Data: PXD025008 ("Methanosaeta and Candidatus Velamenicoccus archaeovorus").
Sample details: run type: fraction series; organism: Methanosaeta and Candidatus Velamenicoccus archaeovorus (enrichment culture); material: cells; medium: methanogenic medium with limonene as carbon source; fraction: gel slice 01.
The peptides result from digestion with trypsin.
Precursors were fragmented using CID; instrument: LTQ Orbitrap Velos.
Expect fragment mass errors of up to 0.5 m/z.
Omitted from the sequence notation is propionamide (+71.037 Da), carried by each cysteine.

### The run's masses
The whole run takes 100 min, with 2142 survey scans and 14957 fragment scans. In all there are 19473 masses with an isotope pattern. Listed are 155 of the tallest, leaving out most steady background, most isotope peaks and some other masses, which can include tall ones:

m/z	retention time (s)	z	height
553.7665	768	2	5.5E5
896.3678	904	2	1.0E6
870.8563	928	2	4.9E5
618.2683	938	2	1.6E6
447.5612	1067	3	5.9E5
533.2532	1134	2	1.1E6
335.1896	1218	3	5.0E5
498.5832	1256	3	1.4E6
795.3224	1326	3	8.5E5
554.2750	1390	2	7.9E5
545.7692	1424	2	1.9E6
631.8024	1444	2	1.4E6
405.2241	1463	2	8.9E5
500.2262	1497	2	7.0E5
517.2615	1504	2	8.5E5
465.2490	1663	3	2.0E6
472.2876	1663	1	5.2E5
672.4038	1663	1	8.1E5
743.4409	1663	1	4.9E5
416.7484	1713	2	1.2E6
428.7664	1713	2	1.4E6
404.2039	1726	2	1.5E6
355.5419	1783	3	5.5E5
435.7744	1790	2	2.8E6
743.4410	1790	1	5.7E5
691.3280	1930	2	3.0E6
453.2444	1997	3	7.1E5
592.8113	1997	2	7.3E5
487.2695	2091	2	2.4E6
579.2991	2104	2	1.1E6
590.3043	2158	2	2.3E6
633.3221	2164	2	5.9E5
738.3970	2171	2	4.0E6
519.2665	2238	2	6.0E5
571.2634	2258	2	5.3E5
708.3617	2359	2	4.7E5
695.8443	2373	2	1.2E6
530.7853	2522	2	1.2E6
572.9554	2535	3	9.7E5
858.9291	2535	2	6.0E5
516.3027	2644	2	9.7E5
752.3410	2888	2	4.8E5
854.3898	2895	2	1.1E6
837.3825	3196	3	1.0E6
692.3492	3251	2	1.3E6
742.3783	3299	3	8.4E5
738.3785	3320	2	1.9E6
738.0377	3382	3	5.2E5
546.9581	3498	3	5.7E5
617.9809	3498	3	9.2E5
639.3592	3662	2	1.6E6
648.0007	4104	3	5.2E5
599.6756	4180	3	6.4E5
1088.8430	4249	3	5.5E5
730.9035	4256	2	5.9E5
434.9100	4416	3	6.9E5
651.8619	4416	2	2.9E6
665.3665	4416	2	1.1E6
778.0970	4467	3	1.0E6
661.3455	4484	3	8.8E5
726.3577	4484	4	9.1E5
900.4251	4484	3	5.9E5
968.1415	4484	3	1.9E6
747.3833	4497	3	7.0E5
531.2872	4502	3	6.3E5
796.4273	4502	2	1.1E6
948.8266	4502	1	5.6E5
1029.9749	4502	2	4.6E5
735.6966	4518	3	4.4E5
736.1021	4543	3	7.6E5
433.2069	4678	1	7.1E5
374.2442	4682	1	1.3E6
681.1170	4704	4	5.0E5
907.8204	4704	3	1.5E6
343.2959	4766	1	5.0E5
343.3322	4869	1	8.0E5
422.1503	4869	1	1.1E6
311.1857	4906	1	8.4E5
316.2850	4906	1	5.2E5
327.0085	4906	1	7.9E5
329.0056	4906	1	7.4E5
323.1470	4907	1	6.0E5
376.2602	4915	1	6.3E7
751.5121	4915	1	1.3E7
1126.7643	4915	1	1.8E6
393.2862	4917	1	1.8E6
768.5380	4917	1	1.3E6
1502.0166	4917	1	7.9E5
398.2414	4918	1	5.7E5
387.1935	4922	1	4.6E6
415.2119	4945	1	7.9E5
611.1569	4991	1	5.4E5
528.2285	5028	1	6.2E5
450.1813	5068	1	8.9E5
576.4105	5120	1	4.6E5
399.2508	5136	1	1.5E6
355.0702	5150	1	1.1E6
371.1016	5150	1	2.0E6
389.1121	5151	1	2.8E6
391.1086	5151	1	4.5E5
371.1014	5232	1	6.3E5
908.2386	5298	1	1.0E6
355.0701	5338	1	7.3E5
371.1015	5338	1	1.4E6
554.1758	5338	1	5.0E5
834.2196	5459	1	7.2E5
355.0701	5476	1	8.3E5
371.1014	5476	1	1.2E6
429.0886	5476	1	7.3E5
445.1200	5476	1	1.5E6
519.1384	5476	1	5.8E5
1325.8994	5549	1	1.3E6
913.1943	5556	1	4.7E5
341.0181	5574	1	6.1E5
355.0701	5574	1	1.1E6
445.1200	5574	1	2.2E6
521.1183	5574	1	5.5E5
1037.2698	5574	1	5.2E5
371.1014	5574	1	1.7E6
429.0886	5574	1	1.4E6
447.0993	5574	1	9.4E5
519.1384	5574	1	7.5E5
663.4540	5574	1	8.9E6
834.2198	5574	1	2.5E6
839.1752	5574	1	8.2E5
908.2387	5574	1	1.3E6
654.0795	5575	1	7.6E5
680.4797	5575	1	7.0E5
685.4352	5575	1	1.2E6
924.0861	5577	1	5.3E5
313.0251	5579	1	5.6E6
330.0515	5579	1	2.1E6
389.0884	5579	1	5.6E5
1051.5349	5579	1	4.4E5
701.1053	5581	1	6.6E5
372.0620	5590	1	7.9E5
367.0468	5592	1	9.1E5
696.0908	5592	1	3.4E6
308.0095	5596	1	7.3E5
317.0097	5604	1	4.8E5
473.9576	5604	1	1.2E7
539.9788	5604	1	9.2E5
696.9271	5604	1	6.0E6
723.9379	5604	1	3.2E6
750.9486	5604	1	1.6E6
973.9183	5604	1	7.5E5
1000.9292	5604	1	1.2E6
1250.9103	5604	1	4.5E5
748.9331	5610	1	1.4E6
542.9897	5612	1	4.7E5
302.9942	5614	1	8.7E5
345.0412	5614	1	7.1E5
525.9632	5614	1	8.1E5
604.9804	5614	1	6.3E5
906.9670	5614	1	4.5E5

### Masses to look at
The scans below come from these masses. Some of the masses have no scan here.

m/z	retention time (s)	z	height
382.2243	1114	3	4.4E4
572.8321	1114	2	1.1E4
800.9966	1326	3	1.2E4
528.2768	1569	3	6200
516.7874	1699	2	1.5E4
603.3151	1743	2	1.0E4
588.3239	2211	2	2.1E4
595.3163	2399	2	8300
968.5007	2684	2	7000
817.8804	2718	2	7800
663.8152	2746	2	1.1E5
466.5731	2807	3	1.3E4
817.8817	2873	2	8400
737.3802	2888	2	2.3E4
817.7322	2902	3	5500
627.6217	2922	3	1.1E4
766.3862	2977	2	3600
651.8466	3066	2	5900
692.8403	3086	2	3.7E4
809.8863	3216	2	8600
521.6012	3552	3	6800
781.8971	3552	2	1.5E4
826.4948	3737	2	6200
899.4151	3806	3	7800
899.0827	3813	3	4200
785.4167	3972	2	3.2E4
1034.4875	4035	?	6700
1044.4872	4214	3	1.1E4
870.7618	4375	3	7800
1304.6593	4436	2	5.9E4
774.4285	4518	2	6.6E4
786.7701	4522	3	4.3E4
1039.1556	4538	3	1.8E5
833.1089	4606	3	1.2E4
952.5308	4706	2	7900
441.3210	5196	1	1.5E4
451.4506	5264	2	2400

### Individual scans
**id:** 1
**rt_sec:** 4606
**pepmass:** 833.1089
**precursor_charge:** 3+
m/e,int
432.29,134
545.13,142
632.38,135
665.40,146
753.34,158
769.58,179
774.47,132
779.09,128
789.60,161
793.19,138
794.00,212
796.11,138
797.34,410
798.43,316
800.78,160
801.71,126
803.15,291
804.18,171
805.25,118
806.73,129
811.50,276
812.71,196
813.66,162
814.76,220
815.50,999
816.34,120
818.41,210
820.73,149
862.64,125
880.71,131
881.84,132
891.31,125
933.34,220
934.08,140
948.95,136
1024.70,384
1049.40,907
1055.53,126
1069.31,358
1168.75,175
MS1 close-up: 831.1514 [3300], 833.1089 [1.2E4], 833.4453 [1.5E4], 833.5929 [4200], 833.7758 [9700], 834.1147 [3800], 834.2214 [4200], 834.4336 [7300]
Candidate: SAEIPSLIDELPVLM[Oxidation]VAASLAEGR
Probability correct: 0.90
Not ruled out: none
Identified fragments:
| m/z | ion |
|---|---|
| 1049.40 | y20^2+ |
| 1024.70 | b20-18^2+ |
| 1069.31 | b21^2+ |
| 811.50 | b8 |
| 1168.75 | b11 |
| 665.40 | y13^2+ |
| 545.13 | y5 |
| 632.38 | y6 |
| 432.29 | y4 |
| 774.47 | y8 |
| 1055.53 | b10 |
| 862.64 | b16^2+ |

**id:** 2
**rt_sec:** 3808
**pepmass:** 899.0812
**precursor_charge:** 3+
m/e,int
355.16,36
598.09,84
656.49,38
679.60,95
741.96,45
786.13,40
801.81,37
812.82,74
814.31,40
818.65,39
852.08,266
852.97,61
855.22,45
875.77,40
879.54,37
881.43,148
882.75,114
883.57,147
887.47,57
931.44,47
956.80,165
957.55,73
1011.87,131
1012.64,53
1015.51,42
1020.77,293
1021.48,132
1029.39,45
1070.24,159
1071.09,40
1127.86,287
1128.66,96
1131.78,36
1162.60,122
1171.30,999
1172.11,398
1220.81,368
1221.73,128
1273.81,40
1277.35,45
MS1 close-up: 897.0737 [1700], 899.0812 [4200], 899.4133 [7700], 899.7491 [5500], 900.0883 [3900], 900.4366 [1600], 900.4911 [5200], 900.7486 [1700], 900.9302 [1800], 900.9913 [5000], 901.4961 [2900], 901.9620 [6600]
Candidate: AALVSDVQFYEDYPYHYASDVSR
Probability correct: 0.99
Not ruled out: none
Identified fragments:
| m/z | ion |
|---|---|
| 1171.30 | y19^2+ |
| 1220.81 | y20^2+ |
| 1020.77 | y16^2+ |
| 1127.86 | y18^2+ |
| 852.08 | y21^3+ |
| 956.80 | y15^2+ |
| 1070.24 | y17^2+ |
| 881.43 | b15^2+ |
| 1011.87 | y16-18^2+ or y16-17^2+ |
| 882.75 | y14^2+ |
| 679.60 | y11^2+ |
| 598.09 | y10^2+ |
| 931.44 | b9 |
| 1277.35 | y21^2+ |
| 814.31 | y20^3+ |
| 656.49 | b7 |
| 355.16 | b4 |

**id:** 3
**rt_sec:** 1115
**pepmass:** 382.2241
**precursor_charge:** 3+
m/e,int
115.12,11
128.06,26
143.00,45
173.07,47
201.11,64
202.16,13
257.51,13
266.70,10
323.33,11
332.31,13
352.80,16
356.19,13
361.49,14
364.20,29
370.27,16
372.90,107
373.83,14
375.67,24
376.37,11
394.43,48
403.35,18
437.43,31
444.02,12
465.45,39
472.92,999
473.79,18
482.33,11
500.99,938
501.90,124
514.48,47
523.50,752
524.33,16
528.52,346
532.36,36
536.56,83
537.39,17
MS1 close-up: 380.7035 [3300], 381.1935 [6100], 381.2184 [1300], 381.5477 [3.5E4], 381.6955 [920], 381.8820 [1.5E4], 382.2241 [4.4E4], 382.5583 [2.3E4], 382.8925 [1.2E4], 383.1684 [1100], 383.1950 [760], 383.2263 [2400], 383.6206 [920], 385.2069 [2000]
Candidate: VTAEVIEAGKK
Probability correct: 0.99
Not ruled out: none
Identified fragments:
| m/z | ion |
|---|---|
| 472.92 | y9^2+ |
| 523.50 | y10^2+ |
| 372.90 | y7^2+ |
| 201.11 | b2 |
| 173.07 | a2 |
| 532.36 | y5 |
| 437.43 | y8^2+ |

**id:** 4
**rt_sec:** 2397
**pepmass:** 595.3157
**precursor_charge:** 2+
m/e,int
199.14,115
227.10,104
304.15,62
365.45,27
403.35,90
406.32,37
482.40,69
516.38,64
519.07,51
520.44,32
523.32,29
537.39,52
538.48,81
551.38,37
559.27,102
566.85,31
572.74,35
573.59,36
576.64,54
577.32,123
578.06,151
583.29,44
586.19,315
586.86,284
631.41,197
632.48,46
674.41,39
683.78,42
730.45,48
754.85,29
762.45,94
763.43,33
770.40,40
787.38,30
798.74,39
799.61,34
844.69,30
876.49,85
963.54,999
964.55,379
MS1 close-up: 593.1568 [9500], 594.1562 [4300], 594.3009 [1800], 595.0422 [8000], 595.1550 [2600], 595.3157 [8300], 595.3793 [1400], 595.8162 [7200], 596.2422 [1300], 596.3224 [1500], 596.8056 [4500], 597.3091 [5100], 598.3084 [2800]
Candidate: IISNMDIVER
Probability correct: 0.99
Not ruled out: none
Identified fragments:
| m/z | ion |
|---|---|
| 963.54 | y8 |
| 964.55 | y8 iso1 |
| 586.19 | precursor-18^2+ |
| 631.41 | y5 |
| 199.14 | a2 |
| 227.10 | b2 |
| 559.27 | b5 |
| 762.45 | y6 |
| 403.35 | y3 |
| 876.49 | y7 |
| 482.40 | y8^2+ |
| 516.38 | y4 |
| 304.15 | y2 |
| 632.48 | y5 iso1 |
| 770.40 | b7-17 |
| 674.41 | b6 |
| 763.43 | y6 iso1 |
| 787.38 | b7 |

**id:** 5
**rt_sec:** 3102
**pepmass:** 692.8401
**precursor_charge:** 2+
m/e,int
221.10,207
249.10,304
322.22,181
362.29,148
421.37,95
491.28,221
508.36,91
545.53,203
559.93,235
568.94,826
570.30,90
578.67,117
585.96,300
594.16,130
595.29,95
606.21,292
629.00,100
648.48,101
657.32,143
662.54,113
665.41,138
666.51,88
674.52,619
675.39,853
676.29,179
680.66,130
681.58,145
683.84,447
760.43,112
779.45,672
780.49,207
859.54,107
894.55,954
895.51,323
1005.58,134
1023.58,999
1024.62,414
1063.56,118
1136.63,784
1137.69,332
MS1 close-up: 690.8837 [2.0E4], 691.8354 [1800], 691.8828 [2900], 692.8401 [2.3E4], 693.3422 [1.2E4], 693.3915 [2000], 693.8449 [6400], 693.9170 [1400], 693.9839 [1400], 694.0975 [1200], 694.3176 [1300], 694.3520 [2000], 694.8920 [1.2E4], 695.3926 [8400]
Candidate: TFIEDSPSSVFR
Probability correct: 0.99
Not ruled out: none
Identified fragments:
| m/z | ion |
|---|---|
| 1023.58 | y9 |
| 894.55 | y8 |
| 675.39 | y6-17 or b6-18 |
| 568.94 | y10^2+ |
| 1136.63 | y10 |
| 779.45 | y7 |
| 683.84 | precursor-18^2+ |
| 1024.62 | y9 iso1 |
| 1137.69 | y10 iso1 |
| 895.51 | y8 iso1 |
| 249.10 | b2 |
| 606.21 | b5 |
| 559.93 | y10-18^2+ |
| 491.28 | b4 |
| 221.10 | a2 |
| 780.49 | y7 iso1 |
| 322.22 | y2 |
| 362.29 | b3 |
| 1005.58 | y9-18 |
| 1063.56 | b10 |
| 421.37 | y3 |
| 508.36 | y4 |

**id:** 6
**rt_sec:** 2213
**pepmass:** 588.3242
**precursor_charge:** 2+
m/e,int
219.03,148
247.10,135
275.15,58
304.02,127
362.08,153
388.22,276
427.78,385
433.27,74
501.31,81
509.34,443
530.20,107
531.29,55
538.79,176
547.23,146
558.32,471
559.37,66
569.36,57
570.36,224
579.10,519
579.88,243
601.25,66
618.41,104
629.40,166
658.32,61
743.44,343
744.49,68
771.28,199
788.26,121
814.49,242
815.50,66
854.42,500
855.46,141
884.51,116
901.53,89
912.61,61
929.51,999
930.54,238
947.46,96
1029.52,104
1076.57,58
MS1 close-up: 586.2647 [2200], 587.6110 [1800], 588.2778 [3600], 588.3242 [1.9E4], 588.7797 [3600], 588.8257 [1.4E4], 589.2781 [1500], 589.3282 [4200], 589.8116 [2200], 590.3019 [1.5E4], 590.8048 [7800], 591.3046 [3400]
Candidate: VFDANAGIIQK
Probability correct: 0.99
Not ruled out: none
Identified fragments:
| m/z | ion |
|---|---|
| 929.51 | y9 |
| 579.10 | precursor-18^2+ |
| 558.32 | y5 |
| 743.44 | y7 |
| 388.22 | y3 |
| 814.49 | y8 |
| 930.54 | y9 iso1 |
| 771.28 | b8-17 |
| 538.79 | y10^2+ |
| 629.40 | y6 |
| 362.08 | b3 |
| 219.03 | a2 |
| 547.23 | b5 |
| 247.10 | b2 |
| 788.26 | b8 |
| 884.51 | b9-17 |
| 530.20 | b5-17 |
| 1029.52 | b10 |
| 618.41 | b6 |
| 901.53 | b9 |
| 501.31 | y4 |
| 433.27 | b4 |
| 744.49 | y7 iso1 |
| 559.37 | y5 iso1 |
| 601.25 | b6-17 |
| 815.50 | y8 iso1 |
| 658.32 | b7-17 |
| 275.15 | y2 |
| 1076.57 | y10 |

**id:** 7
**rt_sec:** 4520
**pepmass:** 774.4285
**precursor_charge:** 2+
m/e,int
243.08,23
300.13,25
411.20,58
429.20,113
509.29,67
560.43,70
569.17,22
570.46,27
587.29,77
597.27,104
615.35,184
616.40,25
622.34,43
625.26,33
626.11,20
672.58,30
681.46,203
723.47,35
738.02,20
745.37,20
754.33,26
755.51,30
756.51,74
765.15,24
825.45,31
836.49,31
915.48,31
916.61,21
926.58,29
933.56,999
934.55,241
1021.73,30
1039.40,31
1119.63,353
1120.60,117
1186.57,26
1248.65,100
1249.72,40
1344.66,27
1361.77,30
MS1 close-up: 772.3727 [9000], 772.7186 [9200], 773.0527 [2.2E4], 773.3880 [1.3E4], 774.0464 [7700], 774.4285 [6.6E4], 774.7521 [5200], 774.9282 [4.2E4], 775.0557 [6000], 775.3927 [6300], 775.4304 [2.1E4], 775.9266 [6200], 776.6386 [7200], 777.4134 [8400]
Candidate: SVLEWPLTIFGTGK
Probability correct: 0.99
Not ruled out: none
Identified fragments:
| m/z | ion |
|---|---|
| 933.56 | y9 |
| 1119.63 | y10 |
| 934.55 | y9 iso1 |
| 681.46 | y12^2+ |
| 615.35 | b5 |
| 1120.60 | y10 iso1 |
| 429.20 | b4 |
| 597.27 | b5-18 |
| 1248.65 | y11 |
| 587.29 | a5 |
| 560.43 | y10^2+ |
| 509.29 | y5 |
| 411.20 | b4-18 |
| 622.34 | y6 |
| 1249.72 | y11 iso1 |
| 723.47 | y7 |
| 836.49 | y8 |
| 825.45 | b7 |
| 915.48 | y9-18 |
| 1361.77 | y12 |
| 1021.73 | b9-18 |
| 926.58 | b8 |
| 1186.57 | b10 |
| 616.40 | b5 iso1 |
| 300.13 | b3 |

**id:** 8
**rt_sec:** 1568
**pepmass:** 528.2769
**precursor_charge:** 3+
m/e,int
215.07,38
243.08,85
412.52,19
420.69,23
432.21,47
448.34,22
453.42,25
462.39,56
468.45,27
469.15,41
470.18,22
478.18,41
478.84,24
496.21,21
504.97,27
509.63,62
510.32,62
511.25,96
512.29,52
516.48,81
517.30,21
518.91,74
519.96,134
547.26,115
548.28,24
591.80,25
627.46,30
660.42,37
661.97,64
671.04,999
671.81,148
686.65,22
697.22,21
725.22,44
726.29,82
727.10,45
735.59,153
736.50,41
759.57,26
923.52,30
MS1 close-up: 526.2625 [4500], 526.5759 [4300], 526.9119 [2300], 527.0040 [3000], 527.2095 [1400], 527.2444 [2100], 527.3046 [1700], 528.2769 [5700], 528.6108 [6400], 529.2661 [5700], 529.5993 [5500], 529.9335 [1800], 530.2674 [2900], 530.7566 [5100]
Candidate: IESASHAQVIDASVR
Probability correct: 0.99
Not ruled out: none
Identified fragments:
| m/z | ion |
|---|---|
| 671.04 | y13^2+ |
| 735.59 | y14^2+ |
| 547.26 | y5 |
| 243.08 | b2 |
| 726.29 | y14-18^2+ |
| 518.91 | b10^2+ |
| 462.39 | b9^2+ |
| 432.21 | y4 |
| 215.07 | a2 |
| 660.42 | y6 |
| 627.46 | y12^2+ |
| 923.52 | b9 |
| 759.57 | y7 |
| 591.80 | y11^2+ |

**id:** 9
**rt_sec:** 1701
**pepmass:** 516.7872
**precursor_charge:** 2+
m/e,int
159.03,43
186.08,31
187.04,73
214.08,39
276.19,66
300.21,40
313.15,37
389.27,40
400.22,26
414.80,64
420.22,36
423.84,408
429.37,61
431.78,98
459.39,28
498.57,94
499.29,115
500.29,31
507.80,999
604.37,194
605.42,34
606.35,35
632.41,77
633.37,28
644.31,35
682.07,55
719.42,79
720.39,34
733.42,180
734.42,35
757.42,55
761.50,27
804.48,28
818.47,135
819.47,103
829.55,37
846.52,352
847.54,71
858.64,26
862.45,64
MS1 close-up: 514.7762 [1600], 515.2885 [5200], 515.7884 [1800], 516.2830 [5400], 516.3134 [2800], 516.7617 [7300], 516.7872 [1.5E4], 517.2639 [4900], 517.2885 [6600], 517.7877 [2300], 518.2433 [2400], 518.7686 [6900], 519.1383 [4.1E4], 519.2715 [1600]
Candidate: SVLESQITR
Probability correct: 0.99
Not ruled out: none
Identified fragments:
| m/z | ion |
|---|---|
| 507.80 | precursor-18^2+ |
| 423.84 | y7^2+ |
| 846.52 | y7 |
| 604.37 | y5 |
| 733.42 | y6 |
| 499.29 | y4-18 |
| 187.04 | b2 |
| 847.54 | y7 iso1 |
| 276.19 | y2 |
| 429.37 | b4 |
| 757.42 | b7 |
| 389.27 | y3 |
| 300.21 | b3 |
| 829.55 | y7-17 |
| 644.31 | b6 |
| 734.42 | y6 iso1 |
| 605.42 | y5 iso1 |

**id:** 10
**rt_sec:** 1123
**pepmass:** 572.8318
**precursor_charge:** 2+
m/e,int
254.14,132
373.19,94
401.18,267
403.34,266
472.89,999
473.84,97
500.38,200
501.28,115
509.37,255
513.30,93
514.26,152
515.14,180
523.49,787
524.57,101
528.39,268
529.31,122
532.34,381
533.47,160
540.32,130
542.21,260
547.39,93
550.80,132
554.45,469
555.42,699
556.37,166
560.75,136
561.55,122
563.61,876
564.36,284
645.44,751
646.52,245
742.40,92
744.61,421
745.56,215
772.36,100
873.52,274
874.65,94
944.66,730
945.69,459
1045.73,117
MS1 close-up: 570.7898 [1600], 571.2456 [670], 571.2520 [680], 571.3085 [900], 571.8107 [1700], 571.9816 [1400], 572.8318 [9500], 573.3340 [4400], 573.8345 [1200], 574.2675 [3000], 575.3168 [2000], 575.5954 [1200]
Same neutral mass as scan 3, at another charge and at about the same time. Shared peaks include that scan's y5, y9^2+ and y10^2+.
Candidate: VTAEVIEAGKK
Probability correct: 0.99
Not ruled out: none
Identified fragments:
| m/z | ion |
|---|---|
| 472.89 | y9^2+ |
| 563.61 | precursor-18^2+ |
| 523.49 | y10^2+ |
| 645.44 | y6 |
| 944.66 | y9 |
| 945.69 | y9 iso1 |
| 744.61 | y7 |
| 532.34 | y5 |
| 873.52 | y8 |
| 401.18 | b4 |
| 403.34 | y4 |
| 646.52 | y6 iso1 |
| 745.56 | y7 iso1 |
| 500.38 | b5 |
| 533.47 | y5 iso1 |
| 254.14 | b3-18 |
| 1045.73 | y10 |
| 373.19 | a4 or y7^2+ |
| 874.65 | y8 iso1 |
| 742.40 | b7 |

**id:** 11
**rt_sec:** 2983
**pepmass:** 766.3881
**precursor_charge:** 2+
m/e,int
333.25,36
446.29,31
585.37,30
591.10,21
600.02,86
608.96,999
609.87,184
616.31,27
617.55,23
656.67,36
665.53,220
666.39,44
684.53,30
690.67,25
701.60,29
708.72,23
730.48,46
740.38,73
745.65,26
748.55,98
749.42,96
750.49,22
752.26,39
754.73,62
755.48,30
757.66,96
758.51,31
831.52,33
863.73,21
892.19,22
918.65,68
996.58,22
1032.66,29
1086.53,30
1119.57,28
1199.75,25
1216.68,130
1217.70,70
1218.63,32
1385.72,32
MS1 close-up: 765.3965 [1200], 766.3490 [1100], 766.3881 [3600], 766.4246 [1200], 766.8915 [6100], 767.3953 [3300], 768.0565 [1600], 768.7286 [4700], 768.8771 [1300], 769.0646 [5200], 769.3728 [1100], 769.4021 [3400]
Candidate: SDLPSNSTNGLLWK
Probability correct: 0.99
Not ruled out: none
Identified fragments:
| m/z | ion |
|---|---|
| 608.96 | y11^2+ |
| 665.53 | y12^2+ |
| 1216.68 | y11 |
| 757.66 | precursor-18^2+ |
| 600.02 | y11-18^2+ |
| 1217.70 | y11 iso1 |
| 918.65 | y8 |
| 730.48 | y6 |
| 333.25 | y2 |
| 831.52 | y7 |
| 1385.72 | b13 |
| 446.29 | y3 |
| 1086.53 | b11 |
| 1032.66 | y9 |
| 1119.57 | y10 |
| 616.31 | y5 |

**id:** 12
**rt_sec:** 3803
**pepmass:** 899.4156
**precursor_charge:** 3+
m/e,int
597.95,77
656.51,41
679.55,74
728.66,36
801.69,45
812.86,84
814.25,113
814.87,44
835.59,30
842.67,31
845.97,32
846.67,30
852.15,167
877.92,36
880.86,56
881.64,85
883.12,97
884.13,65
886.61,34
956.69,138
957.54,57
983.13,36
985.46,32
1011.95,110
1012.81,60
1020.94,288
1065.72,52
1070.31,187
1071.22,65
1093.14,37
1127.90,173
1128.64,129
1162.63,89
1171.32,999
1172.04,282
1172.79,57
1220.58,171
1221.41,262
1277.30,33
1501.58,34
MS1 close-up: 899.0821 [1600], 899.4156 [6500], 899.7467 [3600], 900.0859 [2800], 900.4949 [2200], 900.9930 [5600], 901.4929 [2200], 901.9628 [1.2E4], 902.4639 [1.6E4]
Candidate: AALVSDVQFYEDYPYHYASDVSR picked at isotope +1
Probability correct: 0.98
Not ruled out: none
Identified fragments:
| m/z | ion |
|---|---|
| 1171.32 | y19^2+ |
| 1020.94 | y16^2+ |
| 1070.31 | y17^2+ |
| 1127.90 | y18^2+ |
| 1220.58 | y20^2+ |
| 852.15 | y21^3+ |
| 956.69 | y15^2+ |
| 814.25 | y20^3+ |
| 883.12 | y14^2+ |
| 881.64 | b15^2+ |
| 597.95 | y10^2+ |
| 679.55 | y11^2+ |
| 801.69 | y13^2+ |
| 656.51 | b7 |
| 1501.58 | b13 |
| 1277.30 | y21^2+ |

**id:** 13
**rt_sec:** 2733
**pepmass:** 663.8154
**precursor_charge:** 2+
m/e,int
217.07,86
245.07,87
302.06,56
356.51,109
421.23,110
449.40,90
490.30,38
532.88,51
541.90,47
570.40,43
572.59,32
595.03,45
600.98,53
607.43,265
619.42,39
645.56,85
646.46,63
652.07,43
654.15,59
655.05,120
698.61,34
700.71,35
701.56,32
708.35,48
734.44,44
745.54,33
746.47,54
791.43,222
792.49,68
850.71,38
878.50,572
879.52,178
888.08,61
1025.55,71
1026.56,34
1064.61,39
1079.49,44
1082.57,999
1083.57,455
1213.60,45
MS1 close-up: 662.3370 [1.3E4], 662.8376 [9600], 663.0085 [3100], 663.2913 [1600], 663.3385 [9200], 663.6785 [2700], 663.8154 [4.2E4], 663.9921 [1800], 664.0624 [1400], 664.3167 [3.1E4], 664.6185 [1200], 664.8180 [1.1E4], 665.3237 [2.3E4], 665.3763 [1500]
Candidate: IMGFSGDEEITK
Probability correct: 0.99
Not ruled out: none
Identified fragments:
| m/z | ion |
|---|---|
| 1082.57 | y10 |
| 878.50 | y8 |
| 1083.57 | y10 iso1 |
| 607.43 | y11^2+ |
| 791.43 | y7 |
| 879.52 | y8 iso1 |
| 655.05 | precursor-18^2+ |
| 421.23 | a4 |
| 449.40 | b4 |
| 245.07 | b2 |
| 217.07 | a2 |
| 1025.55 | y9 |
| 792.49 | y7 iso1 |
| 302.06 | b3 |
| 532.88 | y10-18^2+ |
| 708.35 | b7 |
| 541.90 | y10^2+ |
| 1213.60 | y11 |
| 1079.49 | b10 |
| 734.44 | y6 |
| 619.42 | y5 |
| 1064.61 | y10-18 |
| 490.30 | y4 |
| 1026.56 | y9 iso1 |

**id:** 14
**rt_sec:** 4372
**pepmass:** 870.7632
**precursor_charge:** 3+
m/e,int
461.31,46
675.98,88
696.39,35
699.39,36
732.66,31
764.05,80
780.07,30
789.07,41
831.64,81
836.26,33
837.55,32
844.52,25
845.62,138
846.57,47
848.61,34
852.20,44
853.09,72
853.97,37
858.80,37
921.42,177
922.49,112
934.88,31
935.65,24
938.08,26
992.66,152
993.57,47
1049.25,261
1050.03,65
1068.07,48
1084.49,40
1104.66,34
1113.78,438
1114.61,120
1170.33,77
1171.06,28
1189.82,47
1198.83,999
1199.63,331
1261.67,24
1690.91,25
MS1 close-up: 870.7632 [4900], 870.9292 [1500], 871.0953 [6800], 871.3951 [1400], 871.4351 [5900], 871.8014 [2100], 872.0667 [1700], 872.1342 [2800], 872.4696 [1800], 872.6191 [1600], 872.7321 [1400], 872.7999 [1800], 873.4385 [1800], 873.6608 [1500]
Candidate: TLGLELDEYLLHEYPQGYSVDR
Probability correct: 0.99
Not ruled out: none
Identified fragments:
| m/z | ion |
|---|---|
| 1198.83 | y20^2+ |
| 1113.78 | y18^2+ |
| 1049.25 | y17^2+ |
| 921.42 | y8 |
| 992.66 | y16^2+ |
| 845.62 | b14^2+ |
| 922.49 | y8 iso1 |
| 675.98 | y11^2+ |
| 764.05 | b13^2+ |
| 1170.33 | y19^2+ |
| 1068.07 | b18^2+ |
| 461.31 | y8^2+ |
| 789.07 | y13^2+ |
| 1084.49 | y9 |
| 699.39 | b12^2+ |
| 696.39 | y6 |
| 1104.66 | y18-18^2+ |
| 732.66 | y12^2+ |
| 934.88 | y15^2+ |
| 780.07 | y13-18^2+ |

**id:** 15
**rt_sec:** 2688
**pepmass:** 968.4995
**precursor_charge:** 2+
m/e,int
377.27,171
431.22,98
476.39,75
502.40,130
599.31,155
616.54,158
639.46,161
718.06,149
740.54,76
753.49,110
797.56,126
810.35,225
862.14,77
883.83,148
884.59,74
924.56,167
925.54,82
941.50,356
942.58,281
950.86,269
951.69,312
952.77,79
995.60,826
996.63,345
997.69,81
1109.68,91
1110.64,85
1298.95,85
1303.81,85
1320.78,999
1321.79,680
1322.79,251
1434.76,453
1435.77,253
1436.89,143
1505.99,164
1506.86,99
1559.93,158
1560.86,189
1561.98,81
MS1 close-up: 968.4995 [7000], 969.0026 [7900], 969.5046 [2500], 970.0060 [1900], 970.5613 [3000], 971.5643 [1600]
Candidate: AVFIANPNNPTGTYVTTR
Probability correct: 0.99
Not ruled out: none
Identified fragments:
| m/z | ion |
|---|---|
| 1320.78 | y12 |
| 995.60 | y9 |
| 1321.79 | y12 iso1 |
| 1434.76 | y13 |
| 941.50 | b9 |
| 996.63 | y9 iso1 |
| 1435.77 | y13 iso1 |
| 810.35 | y15^2+ or b8-17 |
| 1560.86 | b15 iso1 |
| 377.27 | y3 |
| 924.56 | b9-17 |
| 1505.99 | y14 |
| 639.46 | y5 |
| 616.54 | b6 |
| 1559.93 | b15 |
| 599.31 | b6-17 |
| 718.06 | y13^2+ |
| 883.83 | y16^2+ |
| 502.40 | b5 |
| 797.56 | y7 |
| 753.49 | y14^2+ |
| 1506.86 | y14 iso1 |
| 1109.68 | y10 |
| 1303.81 | y12-17 |
| 925.54 | b9-17 iso1 |
| 740.54 | y6 |
| 476.39 | y4 |

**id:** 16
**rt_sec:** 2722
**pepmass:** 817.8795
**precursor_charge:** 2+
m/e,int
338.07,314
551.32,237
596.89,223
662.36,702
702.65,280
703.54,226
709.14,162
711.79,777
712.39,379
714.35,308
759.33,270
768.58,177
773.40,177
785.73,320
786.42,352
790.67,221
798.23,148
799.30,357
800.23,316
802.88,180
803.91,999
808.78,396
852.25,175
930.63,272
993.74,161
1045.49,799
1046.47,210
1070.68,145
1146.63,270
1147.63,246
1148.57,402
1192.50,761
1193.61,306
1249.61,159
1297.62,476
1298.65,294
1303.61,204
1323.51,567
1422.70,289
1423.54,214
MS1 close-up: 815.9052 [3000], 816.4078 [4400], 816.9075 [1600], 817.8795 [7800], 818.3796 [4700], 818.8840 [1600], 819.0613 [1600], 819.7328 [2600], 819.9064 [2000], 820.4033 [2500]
Candidate: VIVMM[Oxidation]DDTYNVYR
Probability correct: 0.99
Not ruled out: none
Identified fragments:
| m/z | ion |
|---|---|
| 1045.49 | y8 |
| 711.79 | y11^2+ |
| 1192.50 | y9 |
| 662.36 | y10^2+ |
| 1323.51 | y10 |
| 1297.62 | b11 |
| 808.78 | precursor-18^2+ |
| 338.07 | y2 |
| 714.35 | y5 |
| 1193.61 | y9 iso1 |
| 1298.65 | b11 iso1 |
| 1422.70 | y11 |
| 930.63 | y7 |
| 759.33 | y12-18^2+ |
| 551.32 | y4 |
| 596.89 | y9^2+ |
| 1423.54 | y11 iso1 |
| 1046.47 | y8 iso1 |
| 768.58 | y12^2+ |

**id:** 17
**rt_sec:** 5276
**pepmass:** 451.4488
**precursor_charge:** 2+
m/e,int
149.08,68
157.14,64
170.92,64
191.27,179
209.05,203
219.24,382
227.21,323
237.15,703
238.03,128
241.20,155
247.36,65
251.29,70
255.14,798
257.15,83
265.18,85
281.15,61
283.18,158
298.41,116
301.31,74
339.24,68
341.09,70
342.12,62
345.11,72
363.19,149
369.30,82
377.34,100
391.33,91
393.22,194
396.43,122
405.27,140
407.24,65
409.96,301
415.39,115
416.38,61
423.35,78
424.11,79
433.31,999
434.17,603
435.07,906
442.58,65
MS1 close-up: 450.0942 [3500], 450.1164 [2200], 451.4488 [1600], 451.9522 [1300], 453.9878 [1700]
Candidate: none found

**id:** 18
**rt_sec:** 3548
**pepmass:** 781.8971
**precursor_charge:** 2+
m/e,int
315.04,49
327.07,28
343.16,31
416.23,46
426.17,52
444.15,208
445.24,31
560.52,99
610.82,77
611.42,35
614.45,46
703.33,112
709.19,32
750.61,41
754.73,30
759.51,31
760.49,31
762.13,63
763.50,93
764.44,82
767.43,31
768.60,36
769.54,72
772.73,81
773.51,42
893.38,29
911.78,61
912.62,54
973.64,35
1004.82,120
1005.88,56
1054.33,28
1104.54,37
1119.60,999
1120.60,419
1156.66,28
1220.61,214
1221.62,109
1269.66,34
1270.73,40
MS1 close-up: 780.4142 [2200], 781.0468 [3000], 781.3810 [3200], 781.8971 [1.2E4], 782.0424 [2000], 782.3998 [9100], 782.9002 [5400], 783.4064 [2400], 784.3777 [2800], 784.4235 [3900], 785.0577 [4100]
Candidate: GADVTPEMNQLLFK
Probability correct: 0.90
Not ruled out: none
Identified fragments:
| m/z | ion |
|---|---|
| 1119.60 | y9 |
| 1120.60 | y9 iso1 |
| 1220.61 | y10 |
| 444.15 | b5 |
| 1221.62 | y10 iso1 |
| 560.52 | y9^2+ |
| 772.73 | precursor-18^2+ |
| 610.82 | y10^2+ |
| 426.17 | b5-18 |
| 315.04 | a4 |
| 416.23 | a5 |
| 1269.66 | b12 |
| 445.24 | b5 iso1 |
| 343.16 | b4 |
| 893.38 | y7 |
| 1156.66 | b11 |

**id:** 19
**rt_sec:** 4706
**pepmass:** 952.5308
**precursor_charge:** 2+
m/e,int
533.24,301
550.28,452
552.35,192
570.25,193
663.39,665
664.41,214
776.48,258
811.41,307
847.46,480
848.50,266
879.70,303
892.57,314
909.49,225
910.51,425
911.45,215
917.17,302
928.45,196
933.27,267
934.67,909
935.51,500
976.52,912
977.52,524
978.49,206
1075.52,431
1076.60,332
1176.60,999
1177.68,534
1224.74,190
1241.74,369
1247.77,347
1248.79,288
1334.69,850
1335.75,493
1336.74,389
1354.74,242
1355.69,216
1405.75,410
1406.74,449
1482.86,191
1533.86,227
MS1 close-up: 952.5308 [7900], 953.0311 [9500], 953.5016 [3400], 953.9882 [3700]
Candidate: VGLTGAASATVEALIQQFK
Probability correct: 0.99
Not ruled out: none
Identified fragments:
| m/z | ion |
|---|---|
| 1176.60 | y10 |
| 976.52 | y8 |
| 1334.69 | y12 |
| 663.39 | y5 |
| 1177.68 | y10 iso1 |
| 977.52 | y8 iso1 |
| 1335.75 | y12 iso1 |
| 847.46 | y7 |
| 550.28 | y4 |
| 1406.74 | y13 iso1 |
| 1075.52 | y9 |
| 910.51 | b11-18 |
| 1405.75 | y13 |
| 1241.74 | b14 |
| 1247.77 | y11 |
| 1076.60 | y9 iso1 |
| 811.41 | b10-18 |
| 1248.79 | y11 iso1 |
| 848.50 | y7 iso1 |
| 776.48 | y6 |
| 1354.74 | b15 |
| 1533.86 | y15 |
| 1355.69 | b15 iso1 |
| 911.45 | b11-18 iso1 |
| 664.41 | y5 iso1 |
| 928.45 | b11 |
| 570.25 | b7 |
| 552.35 | b7-18 |
| 1482.86 | b16 |

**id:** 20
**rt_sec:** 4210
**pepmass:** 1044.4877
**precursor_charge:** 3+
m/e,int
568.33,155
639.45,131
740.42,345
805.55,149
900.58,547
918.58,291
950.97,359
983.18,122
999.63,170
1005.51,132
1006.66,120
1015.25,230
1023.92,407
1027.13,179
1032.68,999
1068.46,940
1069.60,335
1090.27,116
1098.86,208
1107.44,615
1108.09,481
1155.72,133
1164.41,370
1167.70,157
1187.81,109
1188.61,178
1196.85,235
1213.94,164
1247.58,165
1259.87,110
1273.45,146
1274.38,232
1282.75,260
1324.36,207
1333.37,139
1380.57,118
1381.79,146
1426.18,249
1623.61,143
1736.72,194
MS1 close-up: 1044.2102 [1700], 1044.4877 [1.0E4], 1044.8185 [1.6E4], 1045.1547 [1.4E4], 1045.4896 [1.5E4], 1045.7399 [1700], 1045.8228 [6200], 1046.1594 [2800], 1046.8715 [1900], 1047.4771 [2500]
Candidate: TYPESQVLSEM[Oxidation]DNLLNNVGGDVTATYER
Probability correct: 0.90
Not ruled out: none
Identified fragments:
| m/z | ion |
|---|---|
| 1032.68 | b18^2+ |
| 1068.46 | y10 |
| 1107.44 | y20^2+ |
| 900.58 | b8-18 |
| 1023.92 | b18-18^2+ |
| 1164.41 | y21^2+ |
| 740.42 | y6 |
| 1069.60 | y10 iso1 |
| 918.58 | b8 |
| 1282.75 | b24^2+ |
| 1196.85 | b22^2+ |
| 1324.36 | b25-18^2+ |
| 1736.72 | b15 |
| 999.63 | y18^2+ |
| 1213.94 | y22^2+ |
| 1167.70 | y11 |
| 568.33 | y4 |
| 805.55 | b7 |
| 1623.61 | b14 |
| 1333.37 | b25^2+ |
| 1005.51 | b9 |
| 639.45 | y5 |
| 983.18 | b17^2+ |
| 1187.81 | b22-18^2+ |

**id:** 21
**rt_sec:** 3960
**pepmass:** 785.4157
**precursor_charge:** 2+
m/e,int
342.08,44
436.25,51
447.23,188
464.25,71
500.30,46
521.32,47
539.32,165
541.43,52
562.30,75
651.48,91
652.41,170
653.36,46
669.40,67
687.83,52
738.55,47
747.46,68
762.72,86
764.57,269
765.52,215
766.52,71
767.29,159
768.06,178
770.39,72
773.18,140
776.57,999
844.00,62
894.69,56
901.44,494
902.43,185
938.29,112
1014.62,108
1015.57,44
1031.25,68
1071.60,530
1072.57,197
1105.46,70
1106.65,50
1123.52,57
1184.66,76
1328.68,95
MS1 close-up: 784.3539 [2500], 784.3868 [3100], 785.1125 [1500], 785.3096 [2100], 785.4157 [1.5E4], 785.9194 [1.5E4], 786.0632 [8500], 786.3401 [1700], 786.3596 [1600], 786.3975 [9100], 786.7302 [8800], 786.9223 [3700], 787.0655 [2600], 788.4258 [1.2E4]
Candidate: QLGSIGLLPEDWGGK
Probability correct: 0.99
Not ruled out: none
Identified fragments:
| m/z | ion |
|---|---|
| 776.57 | precursor-18^2+ |
| 1071.60 | y10 |
| 901.44 | y8 |
| 764.57 | b8-18 |
| 1072.57 | y10 iso1 |
| 447.23 | y4 |
| 902.43 | y8 iso1 |
| 652.41 | b7-17 |
| 539.32 | b6-17 |
| 1014.62 | y9 |
| 1328.68 | y13 |
| 651.48 | b7-18 |
| 1184.66 | y11 |
| 562.30 | y5 |
| 770.39 | y7-18 |
| 669.40 | b7 |
| 1123.52 | b11 |
| 653.36 | b7-17 iso1 |
| 1015.57 | y9 iso1 |

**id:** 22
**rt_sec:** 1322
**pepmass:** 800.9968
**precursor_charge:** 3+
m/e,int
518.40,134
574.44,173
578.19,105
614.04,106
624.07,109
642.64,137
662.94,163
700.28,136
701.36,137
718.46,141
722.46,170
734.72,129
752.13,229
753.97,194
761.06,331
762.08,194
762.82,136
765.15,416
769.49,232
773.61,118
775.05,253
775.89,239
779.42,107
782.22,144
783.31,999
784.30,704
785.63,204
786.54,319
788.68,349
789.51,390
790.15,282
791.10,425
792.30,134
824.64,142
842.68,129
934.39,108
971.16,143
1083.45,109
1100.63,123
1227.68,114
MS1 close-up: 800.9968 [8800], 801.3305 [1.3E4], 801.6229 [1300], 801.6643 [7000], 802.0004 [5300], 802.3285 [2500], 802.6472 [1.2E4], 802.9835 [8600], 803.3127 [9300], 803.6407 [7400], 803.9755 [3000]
Candidate: unassigned

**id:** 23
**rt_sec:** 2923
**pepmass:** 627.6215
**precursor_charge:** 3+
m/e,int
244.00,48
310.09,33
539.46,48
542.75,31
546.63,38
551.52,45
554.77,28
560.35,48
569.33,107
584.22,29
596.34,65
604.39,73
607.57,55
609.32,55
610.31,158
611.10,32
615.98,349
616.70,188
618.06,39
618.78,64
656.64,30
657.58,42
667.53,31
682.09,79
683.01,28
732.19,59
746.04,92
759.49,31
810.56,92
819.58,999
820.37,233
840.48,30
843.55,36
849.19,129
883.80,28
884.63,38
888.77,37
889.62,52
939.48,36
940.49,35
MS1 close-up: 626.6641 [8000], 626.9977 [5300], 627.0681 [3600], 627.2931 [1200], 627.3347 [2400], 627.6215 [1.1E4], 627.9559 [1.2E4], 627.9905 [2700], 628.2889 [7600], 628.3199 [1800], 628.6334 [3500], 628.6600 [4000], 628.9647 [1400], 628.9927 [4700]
Candidate: NEFKPGMTDEQFFYK
Probability correct: 0.99
Not ruled out: none
Identified fragments:
| m/z | ion |
|---|---|
| 819.58 | y13^2+ |
| 615.98 | b5 |
| 746.04 | y12^2+ |
| 810.56 | y13-18^2+ |
| 732.19 | y5 |
| 244.00 | b2 |
| 539.46 | y8^2+ |
| 310.09 | y2 |
| 883.80 | y14^2+ |

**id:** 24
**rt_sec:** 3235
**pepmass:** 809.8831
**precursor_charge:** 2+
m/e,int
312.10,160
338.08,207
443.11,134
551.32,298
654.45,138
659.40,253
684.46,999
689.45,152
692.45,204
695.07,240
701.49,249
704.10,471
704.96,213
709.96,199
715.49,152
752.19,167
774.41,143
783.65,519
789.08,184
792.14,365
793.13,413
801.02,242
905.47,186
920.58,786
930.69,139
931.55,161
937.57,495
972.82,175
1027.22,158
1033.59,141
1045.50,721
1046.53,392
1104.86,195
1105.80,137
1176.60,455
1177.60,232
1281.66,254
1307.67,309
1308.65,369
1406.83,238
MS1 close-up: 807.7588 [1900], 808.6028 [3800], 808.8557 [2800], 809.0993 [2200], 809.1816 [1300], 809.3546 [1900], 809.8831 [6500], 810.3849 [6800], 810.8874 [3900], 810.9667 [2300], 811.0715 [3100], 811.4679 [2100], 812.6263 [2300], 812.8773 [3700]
Against scan 16, this peptide measures about 15.99 Da lighter. The peaks in common include scan 16's y4, y7 and y8. Shifted by that mass, divided by the ion's charge: scan 16's b11 to 1281.66, y9 to 1176.60, y10 to 1307.67, y10^2+ to 654.45, y11 to 1406.83.
Candidate: VIVMMDDTYNVYR
Probability correct: 0.99
Not ruled out: none
Identified fragments:
| m/z | ion |
|---|---|
| 1045.50 | y8 |
| 704.10 | y11^2+ |
| 1176.60 | y9 |
| 1046.53 | y8 iso1 |
| 1307.67 | y10 |
| 551.32 | y4 |
| 1281.66 | b11 |
| 801.02 | precursor-18^2+ |
| 695.07 | y11-18^2+ |
| 1406.83 | y11 |
| 1177.60 | y9 iso1 |
| 905.47 | b8 |
| 689.45 | b6 |
| 930.69 | y7 |
| 654.45 | y10^2+ |

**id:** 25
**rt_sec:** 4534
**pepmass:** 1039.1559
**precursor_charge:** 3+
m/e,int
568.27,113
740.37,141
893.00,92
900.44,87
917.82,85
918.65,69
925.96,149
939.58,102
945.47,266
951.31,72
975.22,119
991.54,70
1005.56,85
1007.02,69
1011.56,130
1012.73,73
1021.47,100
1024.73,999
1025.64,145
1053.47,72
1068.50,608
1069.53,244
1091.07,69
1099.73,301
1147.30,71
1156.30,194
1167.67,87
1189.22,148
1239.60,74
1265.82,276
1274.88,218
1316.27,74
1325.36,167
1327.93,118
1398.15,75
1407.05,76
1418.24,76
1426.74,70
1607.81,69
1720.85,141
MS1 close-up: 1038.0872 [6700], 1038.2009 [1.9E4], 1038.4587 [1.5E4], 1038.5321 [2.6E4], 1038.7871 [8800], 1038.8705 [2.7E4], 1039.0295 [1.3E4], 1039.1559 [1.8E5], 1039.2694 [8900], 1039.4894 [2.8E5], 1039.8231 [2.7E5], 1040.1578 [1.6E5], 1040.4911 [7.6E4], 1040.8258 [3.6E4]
Relative to scan 20, the neutral mass is about 16.00 Da lighter. The peaks in common include that scan's b9, y4, y6, y10 and y11. Shifted by that mass, divided by the ion's charge: scan 20's b14 to 1607.81, b15 to 1720.85, b17^2+ to 975.22, b18^2+ to 1024.73, b24^2+ to 1274.88.
Candidate: TYPESQVLSEMDNLLNNVGGDVTATYER
Probability correct: 0.90
Not ruled out: none
Identified fragments:
| m/z | ion |
|---|---|
| 1024.73 | b18^2+ |
| 1068.50 | y10 |
| 1099.73 | y20^2+ |
| 1265.82 | b24-18^2+ or b11 |
| 1069.53 | y10 iso1 |
| 1274.88 | b24^2+ |
| 1156.30 | y21^2+ |
| 1325.36 | b25^2+ |
| 925.96 | y17^2+ |
| 740.37 | y6 |
| 1720.85 | b15 |
| 1011.56 | y9 |
| 975.22 | b17^2+ |
| 568.27 | y4 |
| 900.44 | b8-18 |
| 1167.67 | y11 |
| 917.82 | b16^2+ or y17-17^2+ |
| 1005.56 | b9 |
| 1407.05 | b26^2+ |
| 1316.27 | b25-18^2+ |
| 1012.73 | y9 iso1 |
| 1147.30 | y21-18^2+ |
| 991.54 | y18^2+ |
| 1607.81 | b14 |

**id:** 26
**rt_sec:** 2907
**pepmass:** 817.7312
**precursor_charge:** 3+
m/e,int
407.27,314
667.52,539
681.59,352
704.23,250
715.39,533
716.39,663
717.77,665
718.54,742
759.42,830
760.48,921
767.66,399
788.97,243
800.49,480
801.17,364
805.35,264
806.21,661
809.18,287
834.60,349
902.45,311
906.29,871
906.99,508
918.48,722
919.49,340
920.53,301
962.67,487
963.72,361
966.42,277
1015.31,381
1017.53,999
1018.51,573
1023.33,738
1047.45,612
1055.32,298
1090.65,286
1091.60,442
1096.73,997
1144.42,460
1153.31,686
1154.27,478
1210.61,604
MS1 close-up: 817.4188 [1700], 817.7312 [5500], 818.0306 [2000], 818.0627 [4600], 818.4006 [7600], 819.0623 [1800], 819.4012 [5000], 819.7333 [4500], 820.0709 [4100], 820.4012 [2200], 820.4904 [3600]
Candidate: YGSSHSDAIVTQDQQNAELFLK
Probability correct: 0.99
Not ruled out: none
Identified fragments:
| m/z | ion |
|---|---|
| 1017.53 | b10 |
| 1096.73 | b20^2+ |
| 1023.33 | b19^2+ |
| 918.48 | b9 |
| 1153.31 | b21^2+ |
| 717.77 | y12^2+ |
| 1018.51 | b10 iso1 |
| 667.52 | y11^2+ |
| 962.67 | y8 |
| 767.66 | y13^2+ |
| 963.72 | y8 iso1 |
| 681.59 | b13^2+ |
| 834.60 | y7 |
| 919.49 | b9 iso1 |
| 407.27 | y3 |
| 809.18 | b15^2+ |
| 1090.65 | y9 |
| 966.42 | b18^2+ |
| 805.35 | b8 |

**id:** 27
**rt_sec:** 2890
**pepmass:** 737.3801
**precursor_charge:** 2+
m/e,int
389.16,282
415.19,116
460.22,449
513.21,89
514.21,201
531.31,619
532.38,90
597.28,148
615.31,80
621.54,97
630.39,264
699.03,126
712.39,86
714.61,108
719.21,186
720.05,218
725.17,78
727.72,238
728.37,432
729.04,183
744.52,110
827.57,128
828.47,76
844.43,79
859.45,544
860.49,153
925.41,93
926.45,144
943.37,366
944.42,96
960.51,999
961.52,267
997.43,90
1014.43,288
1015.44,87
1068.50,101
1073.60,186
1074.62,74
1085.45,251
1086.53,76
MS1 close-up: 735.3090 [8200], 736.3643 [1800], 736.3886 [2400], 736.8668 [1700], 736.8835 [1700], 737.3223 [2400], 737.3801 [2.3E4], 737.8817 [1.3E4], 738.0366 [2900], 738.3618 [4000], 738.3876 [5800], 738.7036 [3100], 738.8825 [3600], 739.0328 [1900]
Candidate: VDADLTDNVAATIR
Probability correct: 0.99
Not ruled out: none
Identified fragments:
| m/z | ion |
|---|---|
| 960.51 | y9 |
| 531.31 | y5 |
| 859.45 | y8 |
| 460.22 | y4 |
| 728.37 | precursor-18^2+ |
| 943.37 | b9 |
| 1014.43 | b10 |
| 389.16 | y3 |
| 961.52 | y9 iso1 |
| 630.39 | y6 |
| 1085.45 | b11 |
| 514.21 | b5 |
| 1073.60 | y10 |
| 860.49 | y8 iso1 |
| 597.28 | b6-18 |
| 926.45 | b9-17 |
| 744.52 | y7 |
| 1068.50 | b11-17 |
| 944.42 | b9 iso1 |
| 925.41 | b9-18 |
| 532.38 | y5 iso1 |
| 997.43 | b10-17 |
| 1015.44 | b10 iso1 |
| 615.31 | b6 |
| 844.43 | b8 |
| 1086.53 | b11 iso1 |
| 1074.62 | y10 iso1 |

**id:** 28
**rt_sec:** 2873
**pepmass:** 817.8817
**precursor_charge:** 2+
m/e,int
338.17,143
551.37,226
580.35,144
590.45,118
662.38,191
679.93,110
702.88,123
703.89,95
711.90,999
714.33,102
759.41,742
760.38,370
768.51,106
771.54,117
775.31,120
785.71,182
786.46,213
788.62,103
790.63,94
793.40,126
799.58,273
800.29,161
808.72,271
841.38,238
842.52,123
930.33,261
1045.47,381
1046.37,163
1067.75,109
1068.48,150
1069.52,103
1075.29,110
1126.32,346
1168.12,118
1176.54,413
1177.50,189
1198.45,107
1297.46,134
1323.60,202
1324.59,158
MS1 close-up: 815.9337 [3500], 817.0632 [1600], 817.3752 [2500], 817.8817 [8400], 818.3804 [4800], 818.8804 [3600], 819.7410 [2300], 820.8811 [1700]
The same precursor as scan 16, but 3 min later. A modification may sit on another residue here, which would move the fragments between the two sites. The peaks in common include scan 16's y4, y5, y7, y8, y10, y10^2+, y11^2+ and y12^2+.
Candidate: VIVM[Oxidation]MDDTYNVYR
Probability correct: 0.98
Not ruled out: none
Identified fragments:
| m/z | ion |
|---|---|
| 711.90 | y11^2+ |
| 759.41 | y12-18^2+ |
| 1176.54 | y9 |
| 1045.47 | y8 |
| 808.72 | precursor-18^2+ |
| 930.33 | y7 |
| 551.37 | y4 |
| 1323.60 | y10 |
| 662.38 | y10^2+ |
| 1177.50 | y9 iso1 |
| 1046.37 | y8 iso1 |
| 1324.59 | y10 iso1 |
| 338.17 | y2 |
| 1297.46 | b11 |
| 590.45 | b5 |
| 1198.45 | b10 |
| 768.51 | y12^2+ |
| 714.33 | y5 |

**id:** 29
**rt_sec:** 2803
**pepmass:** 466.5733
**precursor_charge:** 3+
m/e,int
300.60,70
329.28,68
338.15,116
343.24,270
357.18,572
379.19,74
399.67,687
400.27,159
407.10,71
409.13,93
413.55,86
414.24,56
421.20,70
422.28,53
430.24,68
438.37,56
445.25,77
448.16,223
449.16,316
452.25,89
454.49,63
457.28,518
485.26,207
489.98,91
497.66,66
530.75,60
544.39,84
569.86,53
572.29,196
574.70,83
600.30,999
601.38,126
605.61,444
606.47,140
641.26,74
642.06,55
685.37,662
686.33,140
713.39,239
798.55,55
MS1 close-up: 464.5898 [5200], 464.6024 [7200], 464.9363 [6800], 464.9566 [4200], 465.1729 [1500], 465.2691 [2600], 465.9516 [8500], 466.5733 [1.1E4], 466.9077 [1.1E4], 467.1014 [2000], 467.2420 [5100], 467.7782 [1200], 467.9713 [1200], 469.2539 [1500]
Candidate: NKEEALIDFYR
Probability correct: 0.99
Not ruled out: none
Identified fragments:
| m/z | ion |
|---|---|
| 600.30 | y4 |
| 399.67 | b7^2+ |
| 685.37 | b6 |
| 357.18 | y5^2+ |
| 457.28 | b8^2+ |
| 449.16 | y7^2+ |
| 343.24 | b6^2+ |
| 713.39 | y5 |
| 485.26 | y3 |
| 572.29 | b5 |
| 686.33 | b6 iso1 |
| 601.38 | y4 iso1 |
| 338.15 | y2 |
| 413.55 | y6^2+ |
| 530.75 | b9^2+ |
| 798.55 | b7 |

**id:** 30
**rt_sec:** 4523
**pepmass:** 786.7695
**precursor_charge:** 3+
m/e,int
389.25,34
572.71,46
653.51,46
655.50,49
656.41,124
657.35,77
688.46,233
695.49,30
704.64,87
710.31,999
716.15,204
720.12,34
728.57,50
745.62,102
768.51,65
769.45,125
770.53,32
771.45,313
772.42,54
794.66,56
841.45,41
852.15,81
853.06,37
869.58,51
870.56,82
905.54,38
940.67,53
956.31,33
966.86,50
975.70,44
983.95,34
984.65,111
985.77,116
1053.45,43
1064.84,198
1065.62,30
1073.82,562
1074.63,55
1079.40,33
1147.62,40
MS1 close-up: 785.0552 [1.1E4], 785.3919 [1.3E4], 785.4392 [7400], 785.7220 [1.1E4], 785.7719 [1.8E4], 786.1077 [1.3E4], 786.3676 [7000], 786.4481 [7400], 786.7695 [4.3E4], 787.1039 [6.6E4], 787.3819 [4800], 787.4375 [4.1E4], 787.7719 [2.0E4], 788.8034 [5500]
Candidate: LVPVFVDVALGTYNVDPGLLEK
Probability correct: 0.99
Not ruled out: none
Identified fragments:
| m/z | ion |
|---|---|
| 710.31 | y13^2+ |
| 1073.82 | y20^2+ |
| 771.45 | y7 |
| 1064.84 | y20-18^2+ |
| 656.41 | y6 |
| 985.77 | b19^2+ |
| 984.65 | y9 |
| 745.62 | y14^2+ |
| 870.56 | y8 |
| 852.15 | b16^2+ |
| 794.66 | b15^2+ |
| 772.42 | y7 iso1 |
| 940.67 | b9 |
| 869.58 | b8 |
| 655.50 | b6 |
| 653.51 | y12^2+ |
| 975.70 | y18^2+ |
| 1147.62 | y10 |
| 389.25 | y3 |
| 770.53 | b7 |

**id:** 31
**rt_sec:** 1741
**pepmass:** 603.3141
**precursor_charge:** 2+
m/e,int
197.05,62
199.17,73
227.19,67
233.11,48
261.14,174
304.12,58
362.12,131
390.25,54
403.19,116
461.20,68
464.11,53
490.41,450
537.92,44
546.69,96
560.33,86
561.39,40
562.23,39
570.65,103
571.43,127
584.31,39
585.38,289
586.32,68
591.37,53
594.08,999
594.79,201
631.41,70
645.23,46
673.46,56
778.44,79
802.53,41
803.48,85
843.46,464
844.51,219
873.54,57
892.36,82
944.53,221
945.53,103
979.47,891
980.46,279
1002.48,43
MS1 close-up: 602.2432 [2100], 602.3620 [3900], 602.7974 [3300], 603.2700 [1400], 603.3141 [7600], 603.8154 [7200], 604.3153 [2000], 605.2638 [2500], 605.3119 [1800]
Relative to scan 4, the neutral mass is about 16.00 Da heavier. Recurring here: scan 4's b2, y2, y3 and y5. Shifted by that mass, divided by the ion's charge: that scan's b7 to 803.48, y6 to 778.44, y7 to 892.36, y8 to 979.47, y8^2+ to 490.41.
Candidate: IISNM[Oxidation]DIVER
Probability correct: 0.99
Not ruled out: none
Identified fragments:
| m/z | ion |
|---|---|
| 594.08 | precursor-18^2+ |
| 979.47 | y8 |
| 490.41 | y8^2+ |
| 980.46 | y8 iso1 |
| 403.19 | y3 |
| 546.69 | y9^2+ |
| 803.48 | b7 |
| 892.36 | y7 |
| 778.44 | y6 |
| 199.17 | a2 |
| 631.41 | y5 |
| 227.19 | b2 |
| 304.12 | y2 |
| 673.46 | b6-17 |

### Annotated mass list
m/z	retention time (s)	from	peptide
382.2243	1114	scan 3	VTAEVIEAGKK
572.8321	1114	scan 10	VTAEVIEAGKK
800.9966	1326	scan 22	unassigned
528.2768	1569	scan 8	IESASHAQVIDASVR
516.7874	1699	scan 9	SVLESQITR
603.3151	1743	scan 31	IISNM[Oxidation]DIVER
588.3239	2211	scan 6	VFDANAGIIQK
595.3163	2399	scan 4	IISNMDIVER
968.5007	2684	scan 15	AVFIANPNNPTGTYVTTR
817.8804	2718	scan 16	VIVMM[Oxidation]DDTYNVYR
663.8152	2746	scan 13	IMGFSGDEEITK
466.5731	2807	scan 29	NKEEALIDFYR
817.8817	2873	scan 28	VIVM[Oxidation]MDDTYNVYR
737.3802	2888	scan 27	VDADLTDNVAATIR
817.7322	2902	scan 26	YGSSHSDAIVTQDQQNAELFLK
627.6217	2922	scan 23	NEFKPGMTDEQFFYK
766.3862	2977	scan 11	SDLPSNSTNGLLWK
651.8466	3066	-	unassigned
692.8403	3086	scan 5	TFIEDSPSSVFR
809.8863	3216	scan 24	VIVMMDDTYNVYR
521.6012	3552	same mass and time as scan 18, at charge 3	GADVTPEMNQLLFK
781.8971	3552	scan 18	GADVTPEMNQLLFK
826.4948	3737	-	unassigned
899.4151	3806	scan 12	AALVSDVQFYEDYPYHYASDVSR picked at isotope +1
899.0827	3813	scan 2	AALVSDVQFYEDYPYHYASDVSR
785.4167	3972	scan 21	QLGSIGLLPEDWGGK
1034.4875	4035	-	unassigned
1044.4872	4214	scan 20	TYPESQVLSEM[Oxidation]DNLLNNVGGDVTATYER
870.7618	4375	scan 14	TLGLELDEYLLHEYPQGYSVDR
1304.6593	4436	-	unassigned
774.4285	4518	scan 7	SVLEWPLTIFGTGK
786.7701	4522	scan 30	LVPVFVDVALGTYNVDPGLLEK
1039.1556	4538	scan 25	TYPESQVLSEMDNLLNNVGGDVTATYER
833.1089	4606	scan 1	SAEIPSLIDELPVLM[Oxidation]VAASLAEGR
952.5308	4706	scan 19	VGLTGAASATVEALIQQFK
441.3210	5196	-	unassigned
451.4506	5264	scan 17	unassigned